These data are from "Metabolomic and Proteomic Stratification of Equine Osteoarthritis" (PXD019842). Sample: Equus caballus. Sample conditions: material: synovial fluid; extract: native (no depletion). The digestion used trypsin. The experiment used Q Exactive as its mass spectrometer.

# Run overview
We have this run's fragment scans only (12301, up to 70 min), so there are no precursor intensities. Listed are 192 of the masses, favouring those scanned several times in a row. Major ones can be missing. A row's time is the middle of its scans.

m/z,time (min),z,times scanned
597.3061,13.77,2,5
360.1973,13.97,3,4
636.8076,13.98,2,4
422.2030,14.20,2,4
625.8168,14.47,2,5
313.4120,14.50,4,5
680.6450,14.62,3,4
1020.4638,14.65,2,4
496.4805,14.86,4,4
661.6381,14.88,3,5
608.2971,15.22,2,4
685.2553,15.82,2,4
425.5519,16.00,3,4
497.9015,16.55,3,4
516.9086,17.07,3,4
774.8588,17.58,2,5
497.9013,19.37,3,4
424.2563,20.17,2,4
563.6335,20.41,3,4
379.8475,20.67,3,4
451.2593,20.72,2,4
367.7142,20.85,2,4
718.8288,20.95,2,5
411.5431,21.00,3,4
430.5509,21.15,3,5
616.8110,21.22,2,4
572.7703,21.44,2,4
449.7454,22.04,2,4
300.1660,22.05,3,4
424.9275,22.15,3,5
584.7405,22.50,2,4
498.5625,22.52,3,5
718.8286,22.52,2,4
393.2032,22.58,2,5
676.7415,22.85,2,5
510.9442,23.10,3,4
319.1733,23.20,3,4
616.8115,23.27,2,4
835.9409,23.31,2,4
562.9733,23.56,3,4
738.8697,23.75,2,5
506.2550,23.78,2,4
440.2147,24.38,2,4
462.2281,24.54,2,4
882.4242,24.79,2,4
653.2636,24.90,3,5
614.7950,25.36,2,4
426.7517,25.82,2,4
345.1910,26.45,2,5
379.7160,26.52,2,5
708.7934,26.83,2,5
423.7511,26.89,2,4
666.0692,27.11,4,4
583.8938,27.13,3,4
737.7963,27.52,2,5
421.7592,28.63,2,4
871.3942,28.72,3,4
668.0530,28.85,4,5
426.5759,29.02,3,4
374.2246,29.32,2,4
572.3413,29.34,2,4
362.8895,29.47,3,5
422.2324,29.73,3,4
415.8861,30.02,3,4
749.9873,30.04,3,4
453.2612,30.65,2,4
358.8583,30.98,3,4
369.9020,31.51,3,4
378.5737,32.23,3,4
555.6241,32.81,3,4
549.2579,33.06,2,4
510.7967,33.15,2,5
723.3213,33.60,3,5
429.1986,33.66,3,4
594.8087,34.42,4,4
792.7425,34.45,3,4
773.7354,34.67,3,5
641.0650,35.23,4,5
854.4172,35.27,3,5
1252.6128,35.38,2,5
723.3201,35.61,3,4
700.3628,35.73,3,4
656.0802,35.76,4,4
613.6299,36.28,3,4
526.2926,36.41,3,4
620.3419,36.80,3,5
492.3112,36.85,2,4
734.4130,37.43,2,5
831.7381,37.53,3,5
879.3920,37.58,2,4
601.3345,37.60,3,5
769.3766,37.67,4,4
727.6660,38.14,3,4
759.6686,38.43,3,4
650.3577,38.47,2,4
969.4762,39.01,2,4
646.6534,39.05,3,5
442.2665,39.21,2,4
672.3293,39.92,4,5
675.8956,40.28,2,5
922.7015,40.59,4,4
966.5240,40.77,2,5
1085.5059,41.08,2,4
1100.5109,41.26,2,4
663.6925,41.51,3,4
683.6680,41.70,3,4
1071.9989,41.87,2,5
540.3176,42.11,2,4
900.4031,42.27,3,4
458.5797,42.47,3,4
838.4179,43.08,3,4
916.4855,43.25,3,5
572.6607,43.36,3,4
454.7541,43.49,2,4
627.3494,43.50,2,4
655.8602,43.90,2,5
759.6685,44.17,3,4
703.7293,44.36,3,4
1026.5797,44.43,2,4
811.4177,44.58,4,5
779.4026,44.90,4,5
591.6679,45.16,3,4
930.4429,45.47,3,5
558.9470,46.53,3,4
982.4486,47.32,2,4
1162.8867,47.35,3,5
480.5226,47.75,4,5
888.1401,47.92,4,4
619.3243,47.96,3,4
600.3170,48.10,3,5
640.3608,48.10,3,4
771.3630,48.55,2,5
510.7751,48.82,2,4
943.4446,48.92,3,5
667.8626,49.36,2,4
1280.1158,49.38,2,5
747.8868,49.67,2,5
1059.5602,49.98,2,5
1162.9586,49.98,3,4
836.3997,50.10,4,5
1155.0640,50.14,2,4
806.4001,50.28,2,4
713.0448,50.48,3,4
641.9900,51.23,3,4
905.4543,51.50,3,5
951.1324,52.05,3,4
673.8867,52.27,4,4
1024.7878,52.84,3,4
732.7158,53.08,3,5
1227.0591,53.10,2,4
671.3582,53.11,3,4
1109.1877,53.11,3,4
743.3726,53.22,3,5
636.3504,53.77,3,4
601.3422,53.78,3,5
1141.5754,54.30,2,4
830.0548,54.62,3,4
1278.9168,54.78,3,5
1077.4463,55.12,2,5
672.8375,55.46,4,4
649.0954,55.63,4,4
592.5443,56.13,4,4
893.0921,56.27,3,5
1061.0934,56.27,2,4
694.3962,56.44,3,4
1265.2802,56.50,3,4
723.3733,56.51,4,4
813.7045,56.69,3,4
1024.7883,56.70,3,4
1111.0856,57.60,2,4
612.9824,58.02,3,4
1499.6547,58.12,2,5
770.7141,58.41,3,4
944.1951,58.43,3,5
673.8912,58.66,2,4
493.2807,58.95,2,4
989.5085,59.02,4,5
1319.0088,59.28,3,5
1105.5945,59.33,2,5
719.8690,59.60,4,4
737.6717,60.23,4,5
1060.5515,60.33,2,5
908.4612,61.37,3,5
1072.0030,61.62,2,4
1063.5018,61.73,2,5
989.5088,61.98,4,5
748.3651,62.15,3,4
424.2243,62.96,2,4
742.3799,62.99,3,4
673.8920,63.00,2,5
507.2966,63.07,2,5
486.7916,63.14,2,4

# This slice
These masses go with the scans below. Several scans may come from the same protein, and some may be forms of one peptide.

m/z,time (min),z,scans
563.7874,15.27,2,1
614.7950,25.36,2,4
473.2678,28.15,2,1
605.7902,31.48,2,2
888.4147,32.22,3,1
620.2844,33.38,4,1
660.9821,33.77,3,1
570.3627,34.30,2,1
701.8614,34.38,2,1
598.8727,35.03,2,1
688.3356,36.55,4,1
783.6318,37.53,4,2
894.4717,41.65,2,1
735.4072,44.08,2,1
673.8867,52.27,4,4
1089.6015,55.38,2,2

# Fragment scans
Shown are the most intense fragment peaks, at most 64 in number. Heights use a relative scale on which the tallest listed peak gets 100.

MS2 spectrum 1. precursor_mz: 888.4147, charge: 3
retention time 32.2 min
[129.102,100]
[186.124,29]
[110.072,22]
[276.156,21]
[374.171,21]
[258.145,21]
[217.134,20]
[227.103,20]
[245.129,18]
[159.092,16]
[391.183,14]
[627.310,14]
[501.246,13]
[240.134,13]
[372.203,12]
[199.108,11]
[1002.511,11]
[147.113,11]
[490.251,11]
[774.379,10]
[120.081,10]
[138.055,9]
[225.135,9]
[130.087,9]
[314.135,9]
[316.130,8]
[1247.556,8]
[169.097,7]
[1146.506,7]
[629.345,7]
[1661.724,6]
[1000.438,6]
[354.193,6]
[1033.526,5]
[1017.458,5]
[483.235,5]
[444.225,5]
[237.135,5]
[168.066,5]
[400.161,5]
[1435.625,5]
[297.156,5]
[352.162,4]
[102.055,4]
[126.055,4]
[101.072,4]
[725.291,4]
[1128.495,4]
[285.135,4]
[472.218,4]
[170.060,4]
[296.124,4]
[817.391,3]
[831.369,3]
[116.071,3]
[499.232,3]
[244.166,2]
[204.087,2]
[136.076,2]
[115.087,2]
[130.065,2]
Fragment annotation: 147.113 is y1 +K, 276.156 is y2 +E, 391.183 is y3 +D, 490.251 is y4 +V, 627.310 is y5 +H, 774.379 is y6 +F, 1017.458 is y8 +QD, 1146.506 is y9 +E, 1247.556 is y10 +T, 1435.625 is y12 +ST, 1661.724 is y14 +PE, 831.369 is y14^2, 186.124 is b2 +GK, 372.203 is b3 +W, 501.246 is b4 +E, 629.345 is b5 +K, 1002.511 is b8 +PFE, 129.102 is y1-H2O, 130.087 is y1-NH3, 258.145 is y2-H2O, 1000.438 is y8-NH3, 1128.495 is y9-H2O, 169.097 is b2-NH3, 354.193 is b3-H2O, 483.235 is b4-H2O, 199.108 is internal EP-CO, 217.134 is internal PF-CO, 227.103 is internal EP, 237.135 is internal HV, 245.129 is internal PF, 285.135 is internal FH, 296.124 is internal PES-H2O, 314.135 is internal PES, 316.130 is internal WE, 352.162 is internal HVD, 374.171 is internal PFE, 400.161 is internal DFH, 444.225 is internal KWE, 499.232 is internal DFHV, 101.072 is immonium Q, 102.055 is immonium E, 110.072 is immonium H, 120.081 is immonium F, 159.092 is immonium W
ID: GKWEKPFEPESTTEQDFHVDEK
Posterior probability: 99%
Protein: Serpin family A member 1 (SERPINA1, F7CYP1)

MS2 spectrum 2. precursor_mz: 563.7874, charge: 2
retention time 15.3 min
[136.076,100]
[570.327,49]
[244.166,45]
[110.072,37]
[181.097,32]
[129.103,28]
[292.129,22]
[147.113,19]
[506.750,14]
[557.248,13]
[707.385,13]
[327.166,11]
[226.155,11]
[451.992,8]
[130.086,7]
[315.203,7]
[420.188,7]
Fragment annotation: 147.113 is y1 +K, 244.166 is y2 +P, 315.203 is y3 +A, 570.327 is y6 +PGT, 707.385 is y7 +H, 292.129 is b2 +YQ, 420.188 is b3 +Q, 557.248 is b4 +H, 129.103 is y1-H2O, 130.086 is y1-NH3, 226.155 is y2-H2O, 327.166 is internal PGTA, 110.072 is immonium H, 136.076 is immonium Y
ID: YQQHPGTAPK
Posterior probability: 99%
Protein: Immmunoglobulin lambda light chain variable region (IGL, A0A0A1E6I7)

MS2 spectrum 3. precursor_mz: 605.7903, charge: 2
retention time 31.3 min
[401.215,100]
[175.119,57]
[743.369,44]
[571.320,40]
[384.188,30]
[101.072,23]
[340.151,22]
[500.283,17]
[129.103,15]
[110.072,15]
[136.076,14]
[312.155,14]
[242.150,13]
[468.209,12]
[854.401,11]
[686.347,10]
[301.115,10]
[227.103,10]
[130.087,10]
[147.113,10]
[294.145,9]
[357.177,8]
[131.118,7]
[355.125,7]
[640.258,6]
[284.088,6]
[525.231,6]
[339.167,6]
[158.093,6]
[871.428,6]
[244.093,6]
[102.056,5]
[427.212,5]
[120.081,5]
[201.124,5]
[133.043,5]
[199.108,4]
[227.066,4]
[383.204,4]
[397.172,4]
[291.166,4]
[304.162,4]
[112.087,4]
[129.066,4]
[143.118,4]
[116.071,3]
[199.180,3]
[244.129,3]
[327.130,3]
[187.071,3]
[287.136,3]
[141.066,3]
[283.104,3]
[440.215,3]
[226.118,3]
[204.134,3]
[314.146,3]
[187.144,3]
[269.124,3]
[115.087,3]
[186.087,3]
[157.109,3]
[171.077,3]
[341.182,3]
Fragment annotation: 175.119 is y1 +R, 304.162 is y2 +E, 401.215 is y3 +P, 500.283 is y4 +V, 571.320 is y5 +A, 686.347 is y6 +D, 743.369 is y7 +G, 871.428 is y8 +Q, 227.066 is b2 +ED(-18.01), 340.151 is b3 +L, 468.209 is b4 +Q, 525.231 is b5 +G, 640.258 is b6 +D, 157.109 is y1-H2O, 158.093 is y1-NH3, 287.136 is y2-NH3, 383.204 is y3-H2O, 384.188 is y3-NH3, 854.401 is y8-NH3, 427.212 is y8-H2O^2, 102.056 is a1, 312.155 is a3, 440.215 is a4, 186.087 is internal QG, 187.071 is internal DA, 199.108 is internal PE-CO, 227.103 is internal PE, 242.150 is internal LQ, 244.093 is internal GDA, 301.115 is internal QGD, 339.167 is internal D(-18.01)LQ, 101.072 is immonium Q, 112.087 is immonium R-NH3
ID: ED(-18.01)LQGDAVPER
Posterior probability: 65%
Next best: E(-18.01)DLQGDAVPER (confidence 20%)
These differ only in where the modification sits.
Protein: Serpin family A member 1 (SERPINA1, F7CYP1)

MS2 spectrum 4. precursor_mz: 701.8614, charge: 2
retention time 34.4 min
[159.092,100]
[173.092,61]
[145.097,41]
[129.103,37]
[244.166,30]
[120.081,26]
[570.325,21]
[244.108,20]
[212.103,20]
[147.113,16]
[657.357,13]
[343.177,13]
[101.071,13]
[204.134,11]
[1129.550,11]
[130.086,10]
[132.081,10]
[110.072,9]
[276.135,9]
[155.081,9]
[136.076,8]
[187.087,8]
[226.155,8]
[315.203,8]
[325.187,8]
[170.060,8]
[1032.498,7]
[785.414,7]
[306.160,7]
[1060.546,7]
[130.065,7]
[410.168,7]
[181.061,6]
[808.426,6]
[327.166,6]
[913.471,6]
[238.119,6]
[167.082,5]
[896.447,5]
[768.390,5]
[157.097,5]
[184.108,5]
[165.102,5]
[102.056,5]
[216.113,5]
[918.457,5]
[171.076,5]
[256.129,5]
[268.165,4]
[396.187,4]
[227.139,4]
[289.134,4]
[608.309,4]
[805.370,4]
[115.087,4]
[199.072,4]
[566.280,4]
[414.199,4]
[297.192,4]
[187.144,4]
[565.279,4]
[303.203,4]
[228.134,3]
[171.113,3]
Fragment annotation: 147.113 is y1 +K, 244.166 is y2 +P, 315.203 is y3 +A, 570.325 is y6 +PGT, 657.357 is y7 +S, 785.414 is y8 +Q, 913.471 is y9 +Q, 1060.546 is y10 +F, 157.097 is b2 +VG, 343.177 is b3 +W, 130.086 is y1-NH3, 226.155 is y2-H2O, 227.139 is y2-NH3, 297.192 is y3-H2O, 768.390 is y8-NH3, 896.447 is y9-NH3, 129.103 is a2, 145.097 is internal TA-CO, 155.081 is internal PG, 173.092 is internal TA, 216.113 is internal GW-CO, 238.119 is internal PGT-H2O, 244.108 is internal GW, 256.129 is internal PGT, 276.135 is internal FQ, 327.166 is internal PGTA, 101.071 is immonium Q, 120.081 is immonium F, 159.092 is immonium W
ID: VGWFQQSPGTAPK
Posterior probability: 75%

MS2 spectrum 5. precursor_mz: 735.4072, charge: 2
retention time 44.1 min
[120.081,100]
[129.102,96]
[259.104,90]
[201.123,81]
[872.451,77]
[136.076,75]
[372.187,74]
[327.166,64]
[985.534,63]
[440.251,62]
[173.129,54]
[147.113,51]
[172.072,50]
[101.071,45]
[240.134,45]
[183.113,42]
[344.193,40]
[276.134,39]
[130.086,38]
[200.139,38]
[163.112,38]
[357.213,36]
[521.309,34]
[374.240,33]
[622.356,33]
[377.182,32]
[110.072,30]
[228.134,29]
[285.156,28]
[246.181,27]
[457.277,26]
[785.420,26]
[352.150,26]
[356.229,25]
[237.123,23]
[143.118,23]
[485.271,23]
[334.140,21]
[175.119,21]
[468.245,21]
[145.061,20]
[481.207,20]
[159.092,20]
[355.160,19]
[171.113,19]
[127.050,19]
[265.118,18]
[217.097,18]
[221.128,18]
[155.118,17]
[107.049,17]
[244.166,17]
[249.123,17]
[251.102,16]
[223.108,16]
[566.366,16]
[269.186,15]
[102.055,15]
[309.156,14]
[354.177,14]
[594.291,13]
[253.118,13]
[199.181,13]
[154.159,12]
Fragment annotation: 147.113 is y1 +K, 246.181 is y2 +V, 374.240 is y3 +Q, 521.309 is y4 +F, 622.356 is y5 +T, 785.420 is y6 +Y, 872.451 is y7 +S, 985.534 is y8 +L, 201.123 is b2 +LS, 372.187 is b4 +GN, 485.271 is b5 +I, 129.102 is y1-H2O, 130.086 is y1-NH3, 356.229 is y3-H2O, 357.213 is y3-NH3, 183.113 is b2-H2O, 240.134 is b3-H2O, 354.177 is b4-H2O, 355.160 is b4-NH3, 468.245 is b5-NH3, 173.129 is a2, 344.193 is a4, 457.277 is a5, 127.050 is internal SG-H2O, 145.061 is internal SG, 172.072 is internal GN, 200.139 is internal NI-CO, 221.128 is internal TF-CO, 223.108 is internal SY-CO, 228.134 is internal NI, 237.123 is internal YT-CO, 249.123 is internal TF, 251.102 is internal SY, 259.104 is internal SGN, 265.118 is internal YT, 276.134 is internal FQ, 285.156 is internal GNI, 334.140 is internal SYT-H2O, 352.150 is internal SYT, 377.182 is internal TFQ, 101.071 is immonium Q, 120.081 is immonium F, 136.076 is immonium Y
ID: LSGNILSYTFQVK
Posterior probability: 99%
Protein: Complement component C7 (C7, A0A9L0TLN0)

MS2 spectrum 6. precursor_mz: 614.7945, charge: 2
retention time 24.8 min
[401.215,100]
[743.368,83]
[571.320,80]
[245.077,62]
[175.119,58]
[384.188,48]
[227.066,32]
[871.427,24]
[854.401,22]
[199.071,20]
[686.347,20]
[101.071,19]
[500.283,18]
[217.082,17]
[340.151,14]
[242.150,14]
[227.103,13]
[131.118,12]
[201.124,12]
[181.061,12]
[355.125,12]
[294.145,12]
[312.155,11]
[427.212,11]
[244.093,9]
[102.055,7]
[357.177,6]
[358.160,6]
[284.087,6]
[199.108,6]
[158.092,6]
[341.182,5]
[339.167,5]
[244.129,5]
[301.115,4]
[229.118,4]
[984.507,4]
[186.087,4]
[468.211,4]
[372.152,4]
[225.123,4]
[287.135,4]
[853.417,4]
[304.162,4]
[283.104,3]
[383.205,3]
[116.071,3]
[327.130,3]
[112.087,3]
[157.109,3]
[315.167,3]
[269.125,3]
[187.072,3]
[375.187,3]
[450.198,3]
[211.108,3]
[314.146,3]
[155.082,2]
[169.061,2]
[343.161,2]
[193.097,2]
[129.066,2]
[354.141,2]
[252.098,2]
Fragment annotation: 175.119 is y1 +R, 304.162 is y2 +E, 401.215 is y3 +P, 500.283 is y4 +V, 571.320 is y5 +A, 686.347 is y6 +D, 743.368 is y7 +G, 871.427 is y8 +Q, 984.507 is y9 +L, 245.077 is b2 +ED, 358.160 is b3 +L, 157.109 is y1-H2O, 158.092 is y1-NH3, 287.135 is y2-NH3, 383.205 is y3-H2O, 384.188 is y3-NH3, 853.417 is y8-H2O, 854.401 is y8-NH3, 427.212 is y8-H2O^2, 227.066 is b2-H2O, 340.151 is b3-H2O, 468.211 is b4-H2O, 102.055 is a1, 217.082 is a2, 186.087 is internal QG, 187.072 is internal DA, 199.108 is internal PE-CO, 201.124 is internal DL-CO, 227.103 is internal PE, 229.118 is internal DL, 242.150 is internal LQ, 244.093 is internal GDA, 301.115 is internal QGD, 343.161 is internal GDAV, 357.177 is internal DLQ, 372.152 is internal QGDA, 101.071 is immonium Q, 112.087 is immonium R-NH3
ID: EDLQGDAVPER
Posterior probability: 99%
Protein: Serpin family A member 1 (SERPINA1, F7CYP1)

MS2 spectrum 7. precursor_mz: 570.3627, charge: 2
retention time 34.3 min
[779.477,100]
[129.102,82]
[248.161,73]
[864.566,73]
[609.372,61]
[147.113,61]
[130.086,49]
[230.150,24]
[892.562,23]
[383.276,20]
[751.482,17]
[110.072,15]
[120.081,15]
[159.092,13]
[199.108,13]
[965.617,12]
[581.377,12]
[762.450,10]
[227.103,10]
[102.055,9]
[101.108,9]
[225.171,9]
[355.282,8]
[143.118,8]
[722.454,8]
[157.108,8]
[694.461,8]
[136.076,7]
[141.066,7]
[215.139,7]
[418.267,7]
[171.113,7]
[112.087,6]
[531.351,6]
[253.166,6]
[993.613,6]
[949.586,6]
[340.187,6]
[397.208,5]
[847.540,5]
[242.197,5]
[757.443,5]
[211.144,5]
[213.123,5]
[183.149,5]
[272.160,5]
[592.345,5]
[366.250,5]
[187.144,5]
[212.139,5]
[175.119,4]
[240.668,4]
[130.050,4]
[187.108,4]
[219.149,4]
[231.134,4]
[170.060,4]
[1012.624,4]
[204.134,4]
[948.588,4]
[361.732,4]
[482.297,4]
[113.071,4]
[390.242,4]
Fragment annotation: 147.113 is y1 +K, 248.161 is y2 +T, 418.267 is y4 +GI, 531.351 is y5 +L, 757.443 is y7 +PE, 383.276 is b3 +RIL, 609.372 is b5 +PE, 722.454 is b6 +L, 361.732 is b6^2, 779.477 is b7 +G, 390.242 is b7^2, 892.562 is b8 +I, 993.613 is b9 +T, 129.102 is y1-H2O, 130.086 is y1-NH3, 230.150 is y2-H2O, 231.134 is y2-NH3, 253.166 is b2-NH3, 366.250 is b3-NH3, 592.345 is b5-NH3, 762.450 is b7-NH3, 242.197 is a2, 355.282 is a3, 581.377 is a5, 694.461 is a6, 751.482 is a7, 864.566 is a8, 965.617 is a9, 143.118 is internal LG-CO, 171.113 is internal LG, 183.149 is internal LP-CO, 187.144 is internal IT-CO, 199.108 is internal PE-CO, 211.144 is internal LP, 215.139 is internal IT, 227.103 is internal PE, 272.160 is internal GIT, 340.187 is internal LPE, 397.208 is internal PELG, 101.108 is immonium K, 102.055 is immonium E, 112.087 is immonium R-NH3
ID: RILPELGITK
Posterior probability: 99%
Protein: Serpin family A member 1 (SERPINA1, F7CYP1)

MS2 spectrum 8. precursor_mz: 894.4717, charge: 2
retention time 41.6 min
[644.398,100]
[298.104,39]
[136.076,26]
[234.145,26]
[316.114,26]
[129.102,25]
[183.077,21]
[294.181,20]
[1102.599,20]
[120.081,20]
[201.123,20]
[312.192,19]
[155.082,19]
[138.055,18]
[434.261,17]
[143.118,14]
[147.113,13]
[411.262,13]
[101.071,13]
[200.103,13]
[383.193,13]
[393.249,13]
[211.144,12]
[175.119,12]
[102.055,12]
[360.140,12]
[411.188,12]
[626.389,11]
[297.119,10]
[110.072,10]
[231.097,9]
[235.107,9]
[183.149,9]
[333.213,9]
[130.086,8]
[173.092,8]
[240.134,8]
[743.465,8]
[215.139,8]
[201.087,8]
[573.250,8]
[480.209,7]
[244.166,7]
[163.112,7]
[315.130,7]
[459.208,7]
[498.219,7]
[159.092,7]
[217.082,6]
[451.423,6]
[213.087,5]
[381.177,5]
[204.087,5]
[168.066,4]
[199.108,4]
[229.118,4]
Fragment annotation: 147.113 is y1 +K, 234.145 is y2 +S, 333.213 is y3 +V, 434.261 is y4 +T, 644.398 is y6 +PL, 743.465 is y7 +V, 1102.599 is y10 +TEE, 201.087 is b2 +Q(+0.98)A, 316.114 is b3 +D, 573.250 is b6 +LSG, 129.102 is y1-H2O, 130.086 is y1-NH3, 626.389 is y6-H2O, 183.077 is b2-H2O, 298.104 is b3-H2O, 411.188 is b4-H2O, 498.219 is b5-H2O, 102.055 is a1, 173.092 is a2, 183.149 is internal PL-CO, 201.123 is internal LS, 211.144 is internal PL, 213.087 is internal TE-H2O, 215.139 is internal IT, 229.118 is internal DL, 231.097 is internal TE, 294.181 is internal PLT-H2O, 312.192 is internal PLT, 360.140 is internal TEE, 411.262 is internal VPLT, 459.208 is internal TEEV
ID: Q(+0.98)ADLSGITEEVPLTVSK
Posterior probability: 95%
Protein: a variant or close relative of Serpin family A member 1 (SERPINA1, F7CYP1)

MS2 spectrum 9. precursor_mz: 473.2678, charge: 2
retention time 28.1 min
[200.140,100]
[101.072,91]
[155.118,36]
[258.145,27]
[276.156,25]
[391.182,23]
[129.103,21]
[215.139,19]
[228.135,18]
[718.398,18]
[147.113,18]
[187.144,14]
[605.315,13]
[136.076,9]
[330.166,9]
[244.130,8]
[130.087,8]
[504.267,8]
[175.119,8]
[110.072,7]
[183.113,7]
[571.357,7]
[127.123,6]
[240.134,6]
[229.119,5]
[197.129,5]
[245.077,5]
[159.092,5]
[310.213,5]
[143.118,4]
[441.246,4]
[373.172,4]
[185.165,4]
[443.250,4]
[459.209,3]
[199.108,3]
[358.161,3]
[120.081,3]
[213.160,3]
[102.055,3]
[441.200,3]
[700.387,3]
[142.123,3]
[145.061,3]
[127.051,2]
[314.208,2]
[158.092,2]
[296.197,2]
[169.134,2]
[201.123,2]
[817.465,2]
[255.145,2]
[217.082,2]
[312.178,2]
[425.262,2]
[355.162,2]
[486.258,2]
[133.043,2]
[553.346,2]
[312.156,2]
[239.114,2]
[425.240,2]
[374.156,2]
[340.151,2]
Fragment annotation: 147.113 is y1 +K, 276.156 is y2 +E, 391.182 is y3 +D, 504.267 is y4 +I, 605.315 is y5 +T, 718.398 is y6 +L, 817.465 is y7 +V, 228.135 is b2 +(+57.02)-AV, 129.103 is y1-H2O, 130.087 is y1-NH3, 258.145 is y2-H2O, 373.172 is y3-H2O, 374.156 is y3-NH3, 486.258 is y4-H2O, 700.387 is y6-H2O, 101.072 is a1, 200.140 is a2, 185.165 is internal VL-CO, 187.144 is internal LT-CO, 197.129 is internal LT-H2O, 201.123 is internal ID-CO, 213.160 is internal VL, 215.139 is internal LT, 217.082 is internal DE-CO, 229.119 is internal ID, 245.077 is internal DE, 296.197 is internal VLT-H2O, 312.156 is internal TID-H2O, 314.208 is internal VLT, 330.166 is internal TID, 340.151 is internal IDE-H2O, 358.161 is internal IDE, 443.250 is internal LTID, 459.209 is internal TIDE, 102.055 is immonium E
ID: (+57.02)-AVLTIDEK
Posterior probability: 85%
Protein: Serpin family A member 1 (SERPINA1, F7CYP1)

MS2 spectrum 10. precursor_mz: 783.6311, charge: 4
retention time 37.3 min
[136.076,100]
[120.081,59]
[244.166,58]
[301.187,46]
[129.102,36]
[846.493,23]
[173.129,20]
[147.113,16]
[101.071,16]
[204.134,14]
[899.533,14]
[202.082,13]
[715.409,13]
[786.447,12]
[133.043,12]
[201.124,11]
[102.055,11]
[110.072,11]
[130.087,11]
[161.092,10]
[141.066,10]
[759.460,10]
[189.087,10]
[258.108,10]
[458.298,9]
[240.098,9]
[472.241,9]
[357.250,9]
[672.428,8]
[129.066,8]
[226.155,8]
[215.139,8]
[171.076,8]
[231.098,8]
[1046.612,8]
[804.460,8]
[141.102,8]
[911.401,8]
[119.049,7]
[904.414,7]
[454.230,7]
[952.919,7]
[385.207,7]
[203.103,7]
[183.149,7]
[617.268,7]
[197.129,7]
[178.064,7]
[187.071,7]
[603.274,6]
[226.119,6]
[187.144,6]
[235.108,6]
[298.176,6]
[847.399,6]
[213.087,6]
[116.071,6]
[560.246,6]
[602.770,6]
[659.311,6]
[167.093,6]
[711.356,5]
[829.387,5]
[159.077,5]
Fragment annotation: 147.113 is y1 +K, 244.166 is y2 +P, 357.250 is y3 +L, 458.298 is y4 +T, 672.428 is y6 +TL, 759.460 is y7 +S, 846.493 is y8 +S, 1046.612 is y10 +SL, 189.087 is b2 +TS, 560.246 is b5 +SFH, 847.399 is b8 +SSL, 603.274 is b11^2 +TEQ, 911.401 is b16^2, 129.102 is y1-H2O, 130.087 is y1-NH3, 226.155 is y2-H2O, 171.076 is b2-H2O, 258.108 is b3-H2O, 829.387 is b8-H2O, 952.919 is b17-H2O^2, 161.092 is a2, 173.129 is internal SL-CO, 187.144 is internal LT-CO, 197.129 is internal LT-H2O, 201.124 is internal SL, 203.103 is internal TE-CO, 213.087 is internal TE-H2O, 215.139 is internal LT, 231.098 is internal TE, 235.108 is internal SF, 472.241 is internal LTEQ, 101.071 is immonium Q, 102.055 is immonium E, 110.072 is immonium H, 120.081 is immonium F, 136.076 is immonium Y
ID: TSSFHSSLTEQDSK(+57.02)DNTYSLSSTLTLPK
Posterior probability: 15%
Next best: TSSFHSSLTEQD(+57.02)SKDNTYSLSSTLTLPK (confidence 10%); TSSFHSSLTEQDSKD(+57.02)NTYSLSSTLTLPK (confidence 10%)
These differ only in where the modification sits.
Protein: Ig-like domain-containing protein (A0A3Q2LJM7), if the peptide is right

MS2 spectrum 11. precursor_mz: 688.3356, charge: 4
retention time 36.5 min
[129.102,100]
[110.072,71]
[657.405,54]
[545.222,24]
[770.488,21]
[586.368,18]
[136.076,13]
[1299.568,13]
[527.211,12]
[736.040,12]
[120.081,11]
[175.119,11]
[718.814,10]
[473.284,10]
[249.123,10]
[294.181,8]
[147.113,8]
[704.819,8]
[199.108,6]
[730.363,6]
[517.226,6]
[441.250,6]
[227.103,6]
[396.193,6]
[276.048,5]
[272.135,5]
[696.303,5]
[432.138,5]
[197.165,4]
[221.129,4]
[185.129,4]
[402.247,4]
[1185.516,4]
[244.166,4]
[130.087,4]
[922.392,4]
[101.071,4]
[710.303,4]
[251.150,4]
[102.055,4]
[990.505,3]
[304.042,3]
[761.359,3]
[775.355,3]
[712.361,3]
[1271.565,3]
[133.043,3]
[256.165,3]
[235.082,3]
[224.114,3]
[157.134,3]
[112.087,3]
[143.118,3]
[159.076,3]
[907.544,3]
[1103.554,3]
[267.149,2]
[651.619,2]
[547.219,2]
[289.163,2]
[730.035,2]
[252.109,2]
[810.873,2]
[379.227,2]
Fragment annotation: -
ID: unidentified

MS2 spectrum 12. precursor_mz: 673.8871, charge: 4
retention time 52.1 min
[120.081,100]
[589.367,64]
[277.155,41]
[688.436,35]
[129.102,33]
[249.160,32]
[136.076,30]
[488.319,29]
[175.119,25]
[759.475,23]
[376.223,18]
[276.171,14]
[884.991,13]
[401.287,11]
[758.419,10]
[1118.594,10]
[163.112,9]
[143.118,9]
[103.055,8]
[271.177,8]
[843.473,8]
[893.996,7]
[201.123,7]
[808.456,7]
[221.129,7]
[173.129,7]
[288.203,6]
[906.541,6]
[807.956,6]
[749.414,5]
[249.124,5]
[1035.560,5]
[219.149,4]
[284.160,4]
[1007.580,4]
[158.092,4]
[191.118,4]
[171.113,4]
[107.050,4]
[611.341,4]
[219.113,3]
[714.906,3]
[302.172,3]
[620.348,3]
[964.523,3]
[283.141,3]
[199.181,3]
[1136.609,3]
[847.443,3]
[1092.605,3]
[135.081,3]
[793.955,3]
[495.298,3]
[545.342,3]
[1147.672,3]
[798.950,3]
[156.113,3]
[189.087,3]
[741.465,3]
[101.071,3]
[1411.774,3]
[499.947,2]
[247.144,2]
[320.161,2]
Fragment annotation: 175.119 is y1 +R, 288.203 is y2 +L, 401.287 is y3 +L, 488.319 is y4 +S, 589.367 is y5 +T, 688.436 is y6 +V, 759.475 is y7 +A, 906.541 is y8 +F, 1007.580 is y9 +T, 611.341 is y17^3, 277.155 is b2 +YL, 376.223 is b3 +V, 714.906 is b12^2, 758.419 is b13^2 +S, 807.956 is b14^2 +V, 843.473 is b15^2 +A, 893.996 is b16^2 +T, 158.092 is y1-NH3, 271.177 is y2-NH3, 741.465 is y7-H2O, 495.298 is y9-H2O^2, 1411.774 is b12-NH3, 749.414 is b13-H2O^2, 798.950 is b14-H2O^2, 884.991 is b16-H2O^2, 249.160 is a2, 143.118 is internal VA-CO, 171.113 is internal VA, 173.129 is internal VT-CO, 189.087 is internal TS, 191.118 is internal FA-CO, 201.123 is internal VT, 219.113 is internal FA, 219.149 is internal VF-CO, 221.129 is internal TF-CO, 247.144 is internal VF, 249.124 is internal TF, 276.171 is internal FK, 283.141 is internal PGQ, 284.160 is internal TSL-H2O, 302.172 is internal TSL, 320.161 is internal ATF, 101.071 is immonium Q, 120.081 is immonium F, 136.076 is immonium Y, 808.456 is b14^2 iso1
ID: YLVFKPLREPGQSVATFAVTSLLR
Posterior probability: 75%

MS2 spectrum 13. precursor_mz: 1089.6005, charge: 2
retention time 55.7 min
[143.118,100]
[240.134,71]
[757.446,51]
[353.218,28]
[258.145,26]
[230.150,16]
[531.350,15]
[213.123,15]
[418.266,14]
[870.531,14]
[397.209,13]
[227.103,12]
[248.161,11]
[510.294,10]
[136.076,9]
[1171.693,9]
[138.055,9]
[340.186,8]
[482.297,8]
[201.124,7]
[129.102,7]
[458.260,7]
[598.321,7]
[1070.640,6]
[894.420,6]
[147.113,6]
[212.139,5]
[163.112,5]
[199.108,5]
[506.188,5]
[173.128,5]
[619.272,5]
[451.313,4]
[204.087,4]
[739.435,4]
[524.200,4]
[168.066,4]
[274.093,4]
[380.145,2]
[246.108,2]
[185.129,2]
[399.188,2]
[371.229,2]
Fragment annotation: 147.113 is y1 +K, 248.161 is y2 +T, 418.266 is y4 +GI, 531.350 is y5 +L, 757.446 is y7 +PE, 870.531 is y8 +L, 1070.640 is y10 +SI, 1171.693 is y11 +T, 258.145 is b2 +(+57.02)-LS, 371.229 is b3 +I, 458.260 is b4 +S, 894.420 is b8, 129.102 is y1-H2O, 739.435 is y7-H2O, 240.134 is b2-H2O, 353.218 is b3-H2O, 598.321 is b6-H2O, 143.118 is a1, 230.150 is a2, 173.128 is internal SI-CO, 199.108 is internal PE-CO, 201.124 is internal SI, 227.103 is internal PE, 246.108 is internal SGT, 340.186 is internal LPE, 380.145 is internal TYD, 397.209 is internal PELG, 510.294 is internal PELGI, 136.076 is immonium Y
ID: (+57.02)-LSISGTYDLTSILPELGITK
Posterior probability: 70%
Protein: a variant or close relative of Serpin family A member 1 (SERPINA1, F7CYP1), if the peptide is right

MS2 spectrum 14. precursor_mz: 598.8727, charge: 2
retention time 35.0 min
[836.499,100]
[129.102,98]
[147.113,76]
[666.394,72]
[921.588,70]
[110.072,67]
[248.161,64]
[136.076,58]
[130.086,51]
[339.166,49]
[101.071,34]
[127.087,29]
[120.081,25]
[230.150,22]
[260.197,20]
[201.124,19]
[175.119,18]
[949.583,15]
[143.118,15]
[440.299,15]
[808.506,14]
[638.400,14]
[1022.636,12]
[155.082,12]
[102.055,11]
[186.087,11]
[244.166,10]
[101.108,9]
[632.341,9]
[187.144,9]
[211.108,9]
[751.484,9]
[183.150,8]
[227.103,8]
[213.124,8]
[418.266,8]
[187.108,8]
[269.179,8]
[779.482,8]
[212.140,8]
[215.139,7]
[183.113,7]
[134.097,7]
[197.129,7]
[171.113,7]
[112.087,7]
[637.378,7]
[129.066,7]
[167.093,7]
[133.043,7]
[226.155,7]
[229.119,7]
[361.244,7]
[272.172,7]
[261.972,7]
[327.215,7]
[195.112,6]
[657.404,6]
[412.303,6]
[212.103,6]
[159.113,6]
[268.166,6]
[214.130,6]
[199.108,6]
Relative to scan 7, this peptide measures about 57.02 Da heavier. Shared peaks include scan 7's y1, y2 and y4. Shifted by that mass: that scan's b3 to 440.299, b5 to 666.394, b6 to 779.482, b7 to 836.499, b8 to 949.583.
Fragment annotation: 147.113 is y1 +K, 248.161 is y2 +T, 361.244 is y3 +I, 418.266 is y4 +G, 214.130 is b1 +(+57.02)-R, 327.215 is b2 +I, 440.299 is b3 +L, 666.394 is b5 +PE, 779.482 is b6 +L, 836.499 is b7 +G, 949.583 is b8 +I, 129.102 is y1-H2O, 130.086 is y1-NH3, 230.150 is y2-H2O, 412.303 is a3, 638.400 is a5, 751.484 is a6, 808.506 is a7, 921.588 is a8, 101.108 is immonium K, 102.055 is immonium E, 112.087 is immonium R-NH3
ID: (+57.02)-RILPELGITK
Posterior probability: 85%
Protein: Serpin family A member 1 (SERPINA1, F7CYP1)

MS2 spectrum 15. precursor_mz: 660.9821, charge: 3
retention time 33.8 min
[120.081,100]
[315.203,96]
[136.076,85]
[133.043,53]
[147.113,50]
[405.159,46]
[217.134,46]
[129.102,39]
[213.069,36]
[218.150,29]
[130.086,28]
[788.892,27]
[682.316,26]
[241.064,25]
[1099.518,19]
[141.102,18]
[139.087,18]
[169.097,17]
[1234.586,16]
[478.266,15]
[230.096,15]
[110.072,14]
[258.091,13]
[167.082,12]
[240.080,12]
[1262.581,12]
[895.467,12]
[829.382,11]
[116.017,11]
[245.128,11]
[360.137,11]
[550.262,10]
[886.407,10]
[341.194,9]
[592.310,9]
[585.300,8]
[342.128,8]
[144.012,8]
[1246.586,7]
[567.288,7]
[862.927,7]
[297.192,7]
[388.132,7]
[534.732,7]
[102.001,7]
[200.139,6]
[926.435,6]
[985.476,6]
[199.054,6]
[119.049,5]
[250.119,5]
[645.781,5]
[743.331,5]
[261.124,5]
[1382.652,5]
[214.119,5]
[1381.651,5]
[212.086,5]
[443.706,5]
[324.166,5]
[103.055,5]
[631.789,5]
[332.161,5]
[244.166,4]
Fragment annotation: 147.113 is y1 +K, 218.150 is y2 +A, 315.203 is y3 +P, 478.266 is y4 +Y, 592.310 is y5 +N, 895.467 is y8 +GFV, 788.892 is y14^2, 258.091 is b2 +C(+57.02)P, 405.159 is b3 +F, 645.781 is b11^2, 129.102 is y1-H2O, 130.086 is y1-NH3, 200.139 is y2-H2O, 297.192 is y3-H2O, 240.080 is b2-H2O, 534.732 is b9-H2O^2, 743.331 is b13-H2O^2, 133.043 is a1, 230.096 is a2, 141.102 is internal PA-CO, 169.097 is internal PA, 214.119 is internal VN, 217.134 is internal PF-CO, 245.128 is internal PF, 261.124 is internal YP, 332.161 is internal FPS, 341.194 is internal PSR, 342.128 is internal PEN(+0.98), 567.288 is internal PSRPE, 682.316 is internal PSRPEN(+0.98), 120.081 is immonium F, 136.076 is immonium Y
ID: C(+57.02)PFPSRPEN(+0.98)GFVNYPAK
Posterior probability: 95%
Protein: Beta-2-glycoprotein 1 (APOH, F6Z041)

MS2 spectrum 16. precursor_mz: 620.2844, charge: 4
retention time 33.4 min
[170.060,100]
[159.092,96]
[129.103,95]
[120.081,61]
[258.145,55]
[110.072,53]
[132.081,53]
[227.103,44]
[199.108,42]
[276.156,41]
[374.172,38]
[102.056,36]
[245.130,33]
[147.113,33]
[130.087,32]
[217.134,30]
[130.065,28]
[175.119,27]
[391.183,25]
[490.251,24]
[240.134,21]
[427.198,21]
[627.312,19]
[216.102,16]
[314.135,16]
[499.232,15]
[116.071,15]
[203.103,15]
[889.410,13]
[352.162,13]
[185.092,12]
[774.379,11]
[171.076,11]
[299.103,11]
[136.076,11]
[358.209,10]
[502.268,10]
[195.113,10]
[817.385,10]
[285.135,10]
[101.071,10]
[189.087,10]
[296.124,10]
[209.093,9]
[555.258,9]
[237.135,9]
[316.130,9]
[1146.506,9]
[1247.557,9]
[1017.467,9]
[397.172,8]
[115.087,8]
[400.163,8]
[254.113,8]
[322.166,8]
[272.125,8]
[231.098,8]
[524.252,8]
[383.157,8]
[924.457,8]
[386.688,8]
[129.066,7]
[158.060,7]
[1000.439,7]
Compared with scan 1, the neutral mass is about 185.11 Da lighter. Shared peaks include that scan's y2, y3, y4, y5, y6, y8, y9 and y10. Moved by the same mass: that scan's b4 to 316.130 (b2 here), b8 to 817.385 (b6 here).
Fragment annotation: 147.113 is y1 +K, 276.156 is y2 +E, 391.183 is y3 +D, 490.251 is y4 +V, 627.312 is y5 +H, 774.379 is y6 +F, 889.410 is y7 +D, 1017.467 is y8 +Q, 1146.506 is y9 +E, 1247.557 is y10 +T, 316.130 is b2 +WE, 817.385 is b6, 129.103 is y1-H2O, 130.087 is y1-NH3, 258.145 is y2-H2O, 1000.439 is y8-NH3, 427.198 is b3-NH3, 524.252 is b4-NH3, 296.124 is internal PES-H2O, 314.135 is internal PES, 352.162 is internal HVD, 374.172 is internal PFE, 400.163 is internal DFH, 499.232 is internal DFHV, 502.268 is internal EKPF, 101.071 is immonium Q, 102.056 is immonium E, 110.072 is immonium H, 120.081 is immonium F, 159.092 is immonium W
ID: WEKPFEPESTTEQDFHVDEK
Posterior probability: 99%
Protein: Serpin family A member 1 (SERPINA1, F7CYP1)

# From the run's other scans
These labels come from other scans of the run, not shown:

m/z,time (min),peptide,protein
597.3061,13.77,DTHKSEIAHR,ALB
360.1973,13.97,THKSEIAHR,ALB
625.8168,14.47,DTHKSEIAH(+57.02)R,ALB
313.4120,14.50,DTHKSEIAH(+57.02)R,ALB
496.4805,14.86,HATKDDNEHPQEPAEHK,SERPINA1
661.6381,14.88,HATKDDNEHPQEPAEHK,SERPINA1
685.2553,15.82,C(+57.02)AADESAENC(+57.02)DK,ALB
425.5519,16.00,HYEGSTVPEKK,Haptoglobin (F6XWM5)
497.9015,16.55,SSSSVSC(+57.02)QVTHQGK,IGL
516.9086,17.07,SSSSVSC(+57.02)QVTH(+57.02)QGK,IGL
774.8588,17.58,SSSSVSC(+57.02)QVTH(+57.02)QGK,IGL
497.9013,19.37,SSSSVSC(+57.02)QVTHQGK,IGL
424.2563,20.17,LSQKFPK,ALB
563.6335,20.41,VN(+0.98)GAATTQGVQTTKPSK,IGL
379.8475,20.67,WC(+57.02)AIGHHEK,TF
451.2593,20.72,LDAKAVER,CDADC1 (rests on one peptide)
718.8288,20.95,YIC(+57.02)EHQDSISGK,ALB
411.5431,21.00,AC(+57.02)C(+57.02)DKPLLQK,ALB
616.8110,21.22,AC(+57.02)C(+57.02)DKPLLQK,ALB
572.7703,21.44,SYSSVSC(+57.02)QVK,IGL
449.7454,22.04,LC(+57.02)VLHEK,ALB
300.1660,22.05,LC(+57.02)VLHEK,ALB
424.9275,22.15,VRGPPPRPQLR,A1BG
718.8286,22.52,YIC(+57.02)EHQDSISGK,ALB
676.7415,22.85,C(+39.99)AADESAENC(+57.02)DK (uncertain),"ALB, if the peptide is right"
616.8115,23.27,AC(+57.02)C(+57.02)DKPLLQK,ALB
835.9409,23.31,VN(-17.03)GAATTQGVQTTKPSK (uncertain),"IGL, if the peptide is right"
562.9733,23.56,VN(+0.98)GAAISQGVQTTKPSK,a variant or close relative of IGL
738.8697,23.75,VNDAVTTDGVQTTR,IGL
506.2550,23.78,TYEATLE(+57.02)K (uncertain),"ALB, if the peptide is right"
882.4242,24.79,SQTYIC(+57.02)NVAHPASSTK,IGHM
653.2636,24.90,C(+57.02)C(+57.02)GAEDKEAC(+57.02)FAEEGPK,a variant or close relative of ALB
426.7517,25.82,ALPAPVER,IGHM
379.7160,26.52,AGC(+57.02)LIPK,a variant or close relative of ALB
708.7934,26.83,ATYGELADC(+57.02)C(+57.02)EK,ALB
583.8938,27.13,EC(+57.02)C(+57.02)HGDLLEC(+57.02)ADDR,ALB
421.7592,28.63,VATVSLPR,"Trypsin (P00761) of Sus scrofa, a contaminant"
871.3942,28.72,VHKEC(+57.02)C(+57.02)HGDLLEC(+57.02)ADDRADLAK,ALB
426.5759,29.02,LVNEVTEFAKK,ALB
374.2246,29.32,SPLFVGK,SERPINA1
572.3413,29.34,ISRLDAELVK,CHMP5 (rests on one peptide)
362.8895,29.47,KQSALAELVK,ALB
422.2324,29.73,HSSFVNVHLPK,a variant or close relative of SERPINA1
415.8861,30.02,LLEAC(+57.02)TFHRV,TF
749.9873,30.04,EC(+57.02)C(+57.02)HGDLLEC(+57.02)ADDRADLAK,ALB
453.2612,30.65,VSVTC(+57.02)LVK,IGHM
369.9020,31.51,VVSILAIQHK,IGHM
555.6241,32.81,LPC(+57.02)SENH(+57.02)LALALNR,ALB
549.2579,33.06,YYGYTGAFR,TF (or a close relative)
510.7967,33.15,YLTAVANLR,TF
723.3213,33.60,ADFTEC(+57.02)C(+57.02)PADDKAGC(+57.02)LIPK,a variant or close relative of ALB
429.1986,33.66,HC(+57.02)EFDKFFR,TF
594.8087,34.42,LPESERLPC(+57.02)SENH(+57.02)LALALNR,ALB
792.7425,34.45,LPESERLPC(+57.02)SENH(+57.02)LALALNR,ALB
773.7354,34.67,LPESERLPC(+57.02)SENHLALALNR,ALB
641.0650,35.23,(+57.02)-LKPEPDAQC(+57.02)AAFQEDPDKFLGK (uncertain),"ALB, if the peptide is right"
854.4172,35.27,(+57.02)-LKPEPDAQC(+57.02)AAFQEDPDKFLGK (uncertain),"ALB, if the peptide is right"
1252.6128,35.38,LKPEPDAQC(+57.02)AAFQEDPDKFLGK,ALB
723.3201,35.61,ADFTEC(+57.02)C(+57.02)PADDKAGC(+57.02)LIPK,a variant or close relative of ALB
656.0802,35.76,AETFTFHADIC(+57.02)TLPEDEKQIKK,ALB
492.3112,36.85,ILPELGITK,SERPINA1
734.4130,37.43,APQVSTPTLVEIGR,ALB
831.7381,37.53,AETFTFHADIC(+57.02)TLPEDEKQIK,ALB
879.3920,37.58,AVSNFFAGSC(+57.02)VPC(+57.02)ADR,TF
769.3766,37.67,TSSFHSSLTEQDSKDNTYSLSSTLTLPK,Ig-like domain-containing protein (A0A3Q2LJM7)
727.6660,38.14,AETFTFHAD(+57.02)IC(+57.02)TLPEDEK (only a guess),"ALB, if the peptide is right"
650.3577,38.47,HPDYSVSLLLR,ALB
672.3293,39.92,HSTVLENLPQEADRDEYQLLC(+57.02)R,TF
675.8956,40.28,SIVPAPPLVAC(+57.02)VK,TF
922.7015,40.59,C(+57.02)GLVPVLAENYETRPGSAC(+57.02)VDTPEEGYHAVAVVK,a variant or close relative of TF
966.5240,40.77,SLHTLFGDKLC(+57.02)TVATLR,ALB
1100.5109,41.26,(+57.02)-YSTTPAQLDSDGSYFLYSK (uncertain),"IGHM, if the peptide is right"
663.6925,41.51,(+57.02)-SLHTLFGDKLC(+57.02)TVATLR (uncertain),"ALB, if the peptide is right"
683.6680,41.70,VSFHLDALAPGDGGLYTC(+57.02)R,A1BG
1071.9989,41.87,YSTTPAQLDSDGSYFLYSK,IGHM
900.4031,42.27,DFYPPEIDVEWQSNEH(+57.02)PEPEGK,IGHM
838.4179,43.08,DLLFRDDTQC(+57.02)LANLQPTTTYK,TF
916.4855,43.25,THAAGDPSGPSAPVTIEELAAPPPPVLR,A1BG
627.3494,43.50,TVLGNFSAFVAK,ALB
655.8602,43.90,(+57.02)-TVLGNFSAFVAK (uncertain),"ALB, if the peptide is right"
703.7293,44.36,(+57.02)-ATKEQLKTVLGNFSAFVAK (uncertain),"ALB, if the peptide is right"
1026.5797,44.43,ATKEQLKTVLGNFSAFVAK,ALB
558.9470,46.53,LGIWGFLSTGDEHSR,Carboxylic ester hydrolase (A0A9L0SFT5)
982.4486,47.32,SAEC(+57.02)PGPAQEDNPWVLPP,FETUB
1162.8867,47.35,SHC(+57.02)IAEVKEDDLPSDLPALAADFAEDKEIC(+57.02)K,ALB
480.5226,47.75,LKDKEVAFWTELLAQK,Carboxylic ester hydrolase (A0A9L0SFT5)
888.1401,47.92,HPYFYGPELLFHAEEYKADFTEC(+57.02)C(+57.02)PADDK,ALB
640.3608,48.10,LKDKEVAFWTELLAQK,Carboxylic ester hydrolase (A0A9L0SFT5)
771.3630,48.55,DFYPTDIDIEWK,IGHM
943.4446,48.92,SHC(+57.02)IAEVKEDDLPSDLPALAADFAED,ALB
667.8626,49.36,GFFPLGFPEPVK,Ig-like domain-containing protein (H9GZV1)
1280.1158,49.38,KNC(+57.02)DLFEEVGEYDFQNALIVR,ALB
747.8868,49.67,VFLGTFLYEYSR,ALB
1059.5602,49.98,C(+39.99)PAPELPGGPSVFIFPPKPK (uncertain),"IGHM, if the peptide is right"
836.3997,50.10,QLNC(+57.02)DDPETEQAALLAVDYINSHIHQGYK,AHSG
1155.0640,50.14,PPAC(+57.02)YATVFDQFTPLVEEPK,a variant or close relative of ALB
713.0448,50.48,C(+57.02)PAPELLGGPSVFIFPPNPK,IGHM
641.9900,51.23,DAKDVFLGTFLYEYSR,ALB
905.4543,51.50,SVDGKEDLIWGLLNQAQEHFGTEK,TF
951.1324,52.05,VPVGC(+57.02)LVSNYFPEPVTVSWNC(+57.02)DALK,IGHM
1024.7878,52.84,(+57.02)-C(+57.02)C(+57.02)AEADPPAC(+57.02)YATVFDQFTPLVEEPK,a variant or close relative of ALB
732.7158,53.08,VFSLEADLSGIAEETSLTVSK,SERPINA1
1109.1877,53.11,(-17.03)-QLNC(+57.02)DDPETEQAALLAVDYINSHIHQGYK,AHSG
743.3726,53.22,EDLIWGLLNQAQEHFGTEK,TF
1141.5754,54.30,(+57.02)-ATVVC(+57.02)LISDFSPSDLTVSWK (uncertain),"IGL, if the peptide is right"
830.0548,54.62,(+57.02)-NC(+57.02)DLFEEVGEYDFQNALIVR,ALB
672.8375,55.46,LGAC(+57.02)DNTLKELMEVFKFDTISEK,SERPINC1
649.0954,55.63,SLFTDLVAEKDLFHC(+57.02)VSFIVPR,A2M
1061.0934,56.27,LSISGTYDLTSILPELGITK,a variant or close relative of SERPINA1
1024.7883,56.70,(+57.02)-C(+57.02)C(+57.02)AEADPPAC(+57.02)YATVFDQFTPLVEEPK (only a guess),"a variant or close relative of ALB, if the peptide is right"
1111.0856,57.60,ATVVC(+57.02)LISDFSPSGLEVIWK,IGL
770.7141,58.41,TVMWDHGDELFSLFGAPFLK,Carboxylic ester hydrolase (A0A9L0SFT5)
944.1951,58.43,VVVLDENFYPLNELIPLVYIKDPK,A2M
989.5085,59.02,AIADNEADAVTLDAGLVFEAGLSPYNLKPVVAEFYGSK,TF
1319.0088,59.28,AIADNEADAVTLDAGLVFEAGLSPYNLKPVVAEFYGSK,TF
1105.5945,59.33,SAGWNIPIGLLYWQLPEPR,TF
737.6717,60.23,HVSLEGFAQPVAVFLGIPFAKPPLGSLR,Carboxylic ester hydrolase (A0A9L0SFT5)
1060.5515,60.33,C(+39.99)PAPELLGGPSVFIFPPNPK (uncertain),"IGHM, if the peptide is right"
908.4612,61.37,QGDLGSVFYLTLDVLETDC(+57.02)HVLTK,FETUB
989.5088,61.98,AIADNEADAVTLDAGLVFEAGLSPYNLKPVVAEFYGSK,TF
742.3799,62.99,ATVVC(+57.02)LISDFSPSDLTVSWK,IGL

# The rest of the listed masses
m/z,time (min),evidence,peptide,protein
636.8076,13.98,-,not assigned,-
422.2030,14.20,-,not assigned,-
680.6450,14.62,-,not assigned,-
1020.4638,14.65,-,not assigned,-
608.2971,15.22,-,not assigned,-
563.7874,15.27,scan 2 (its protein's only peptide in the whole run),YQQHPGTAPK,IGL (rests on one peptide)
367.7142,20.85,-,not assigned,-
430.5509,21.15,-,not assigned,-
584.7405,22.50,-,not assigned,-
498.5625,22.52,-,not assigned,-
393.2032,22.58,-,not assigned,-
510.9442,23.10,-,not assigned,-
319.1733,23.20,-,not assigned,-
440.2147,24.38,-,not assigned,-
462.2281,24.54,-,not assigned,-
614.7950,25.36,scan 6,EDLQGDAVPER,SERPINA1
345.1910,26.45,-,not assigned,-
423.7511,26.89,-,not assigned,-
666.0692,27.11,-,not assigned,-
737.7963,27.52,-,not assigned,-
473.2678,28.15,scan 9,(+57.02)-AVLTIDEK,SERPINA1
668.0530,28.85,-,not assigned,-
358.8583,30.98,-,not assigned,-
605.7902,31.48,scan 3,ED(-18.01)LQGDAVPER (site uncertain),SERPINA1
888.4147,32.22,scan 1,GKWEKPFEPESTTEQDFHVDEK,SERPINA1
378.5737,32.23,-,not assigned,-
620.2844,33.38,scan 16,WEKPFEPESTTEQDFHVDEK,SERPINA1
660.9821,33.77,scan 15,C(+57.02)PFPSRPEN(+0.98)GFVNYPAK,APOH
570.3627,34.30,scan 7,RILPELGITK,SERPINA1
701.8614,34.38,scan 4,VGWFQQSPGTAPK (uncertain),-
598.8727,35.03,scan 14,(+57.02)-RILPELGITK,SERPINA1
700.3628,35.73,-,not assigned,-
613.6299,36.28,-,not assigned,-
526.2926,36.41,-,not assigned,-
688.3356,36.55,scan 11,not assigned,-
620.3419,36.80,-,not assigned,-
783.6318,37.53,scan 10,TSSFHSSLTEQDSK(+57.02)DNTYSLSSTLTLPK (only a guess),"Ig-like domain-containing protein (A0A3Q2LJM7), if the peptide is right"
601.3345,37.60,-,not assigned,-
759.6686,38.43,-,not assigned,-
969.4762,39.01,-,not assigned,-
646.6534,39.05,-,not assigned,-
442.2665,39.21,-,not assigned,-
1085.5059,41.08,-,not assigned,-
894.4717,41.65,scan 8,Q(+0.98)ADLSGITEEVPLTVSK,a variant or close relative of SERPINA1
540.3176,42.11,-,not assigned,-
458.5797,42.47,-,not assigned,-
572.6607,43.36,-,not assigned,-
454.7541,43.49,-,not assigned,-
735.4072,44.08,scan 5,LSGNILSYTFQVK,Complement component C7 (A0A9L0TLN0)
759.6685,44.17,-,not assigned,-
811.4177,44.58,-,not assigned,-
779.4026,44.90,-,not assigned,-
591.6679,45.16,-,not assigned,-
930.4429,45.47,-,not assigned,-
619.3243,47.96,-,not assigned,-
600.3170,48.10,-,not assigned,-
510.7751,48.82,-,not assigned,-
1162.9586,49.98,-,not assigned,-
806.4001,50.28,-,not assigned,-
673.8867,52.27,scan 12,YLVFKPLREPGQSVATFAVTSLLR (uncertain),-
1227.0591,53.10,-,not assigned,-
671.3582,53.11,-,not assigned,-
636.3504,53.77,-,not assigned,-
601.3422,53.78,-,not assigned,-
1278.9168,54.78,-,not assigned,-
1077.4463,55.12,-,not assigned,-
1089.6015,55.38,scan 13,(+57.02)-LSISGTYDLTSILPELGITK (uncertain),"a variant or close relative of SERPINA1, if the peptide is right"
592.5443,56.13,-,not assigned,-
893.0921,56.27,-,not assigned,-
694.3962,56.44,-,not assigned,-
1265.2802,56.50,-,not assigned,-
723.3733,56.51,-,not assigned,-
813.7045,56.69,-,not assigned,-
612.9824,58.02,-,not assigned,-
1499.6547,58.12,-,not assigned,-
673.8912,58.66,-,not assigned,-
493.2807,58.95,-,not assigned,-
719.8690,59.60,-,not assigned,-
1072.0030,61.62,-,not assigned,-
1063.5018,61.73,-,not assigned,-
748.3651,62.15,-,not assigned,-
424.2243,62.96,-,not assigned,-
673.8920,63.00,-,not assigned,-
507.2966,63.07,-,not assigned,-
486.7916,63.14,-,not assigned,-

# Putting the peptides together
- Scans 1, 3, 6, 7, 8, 9, 14 and 16: 6 peptides of Serpin family A member 1 (SERPINA1, F7CYP1) or of its close relatives. Scan 13 may belong here too.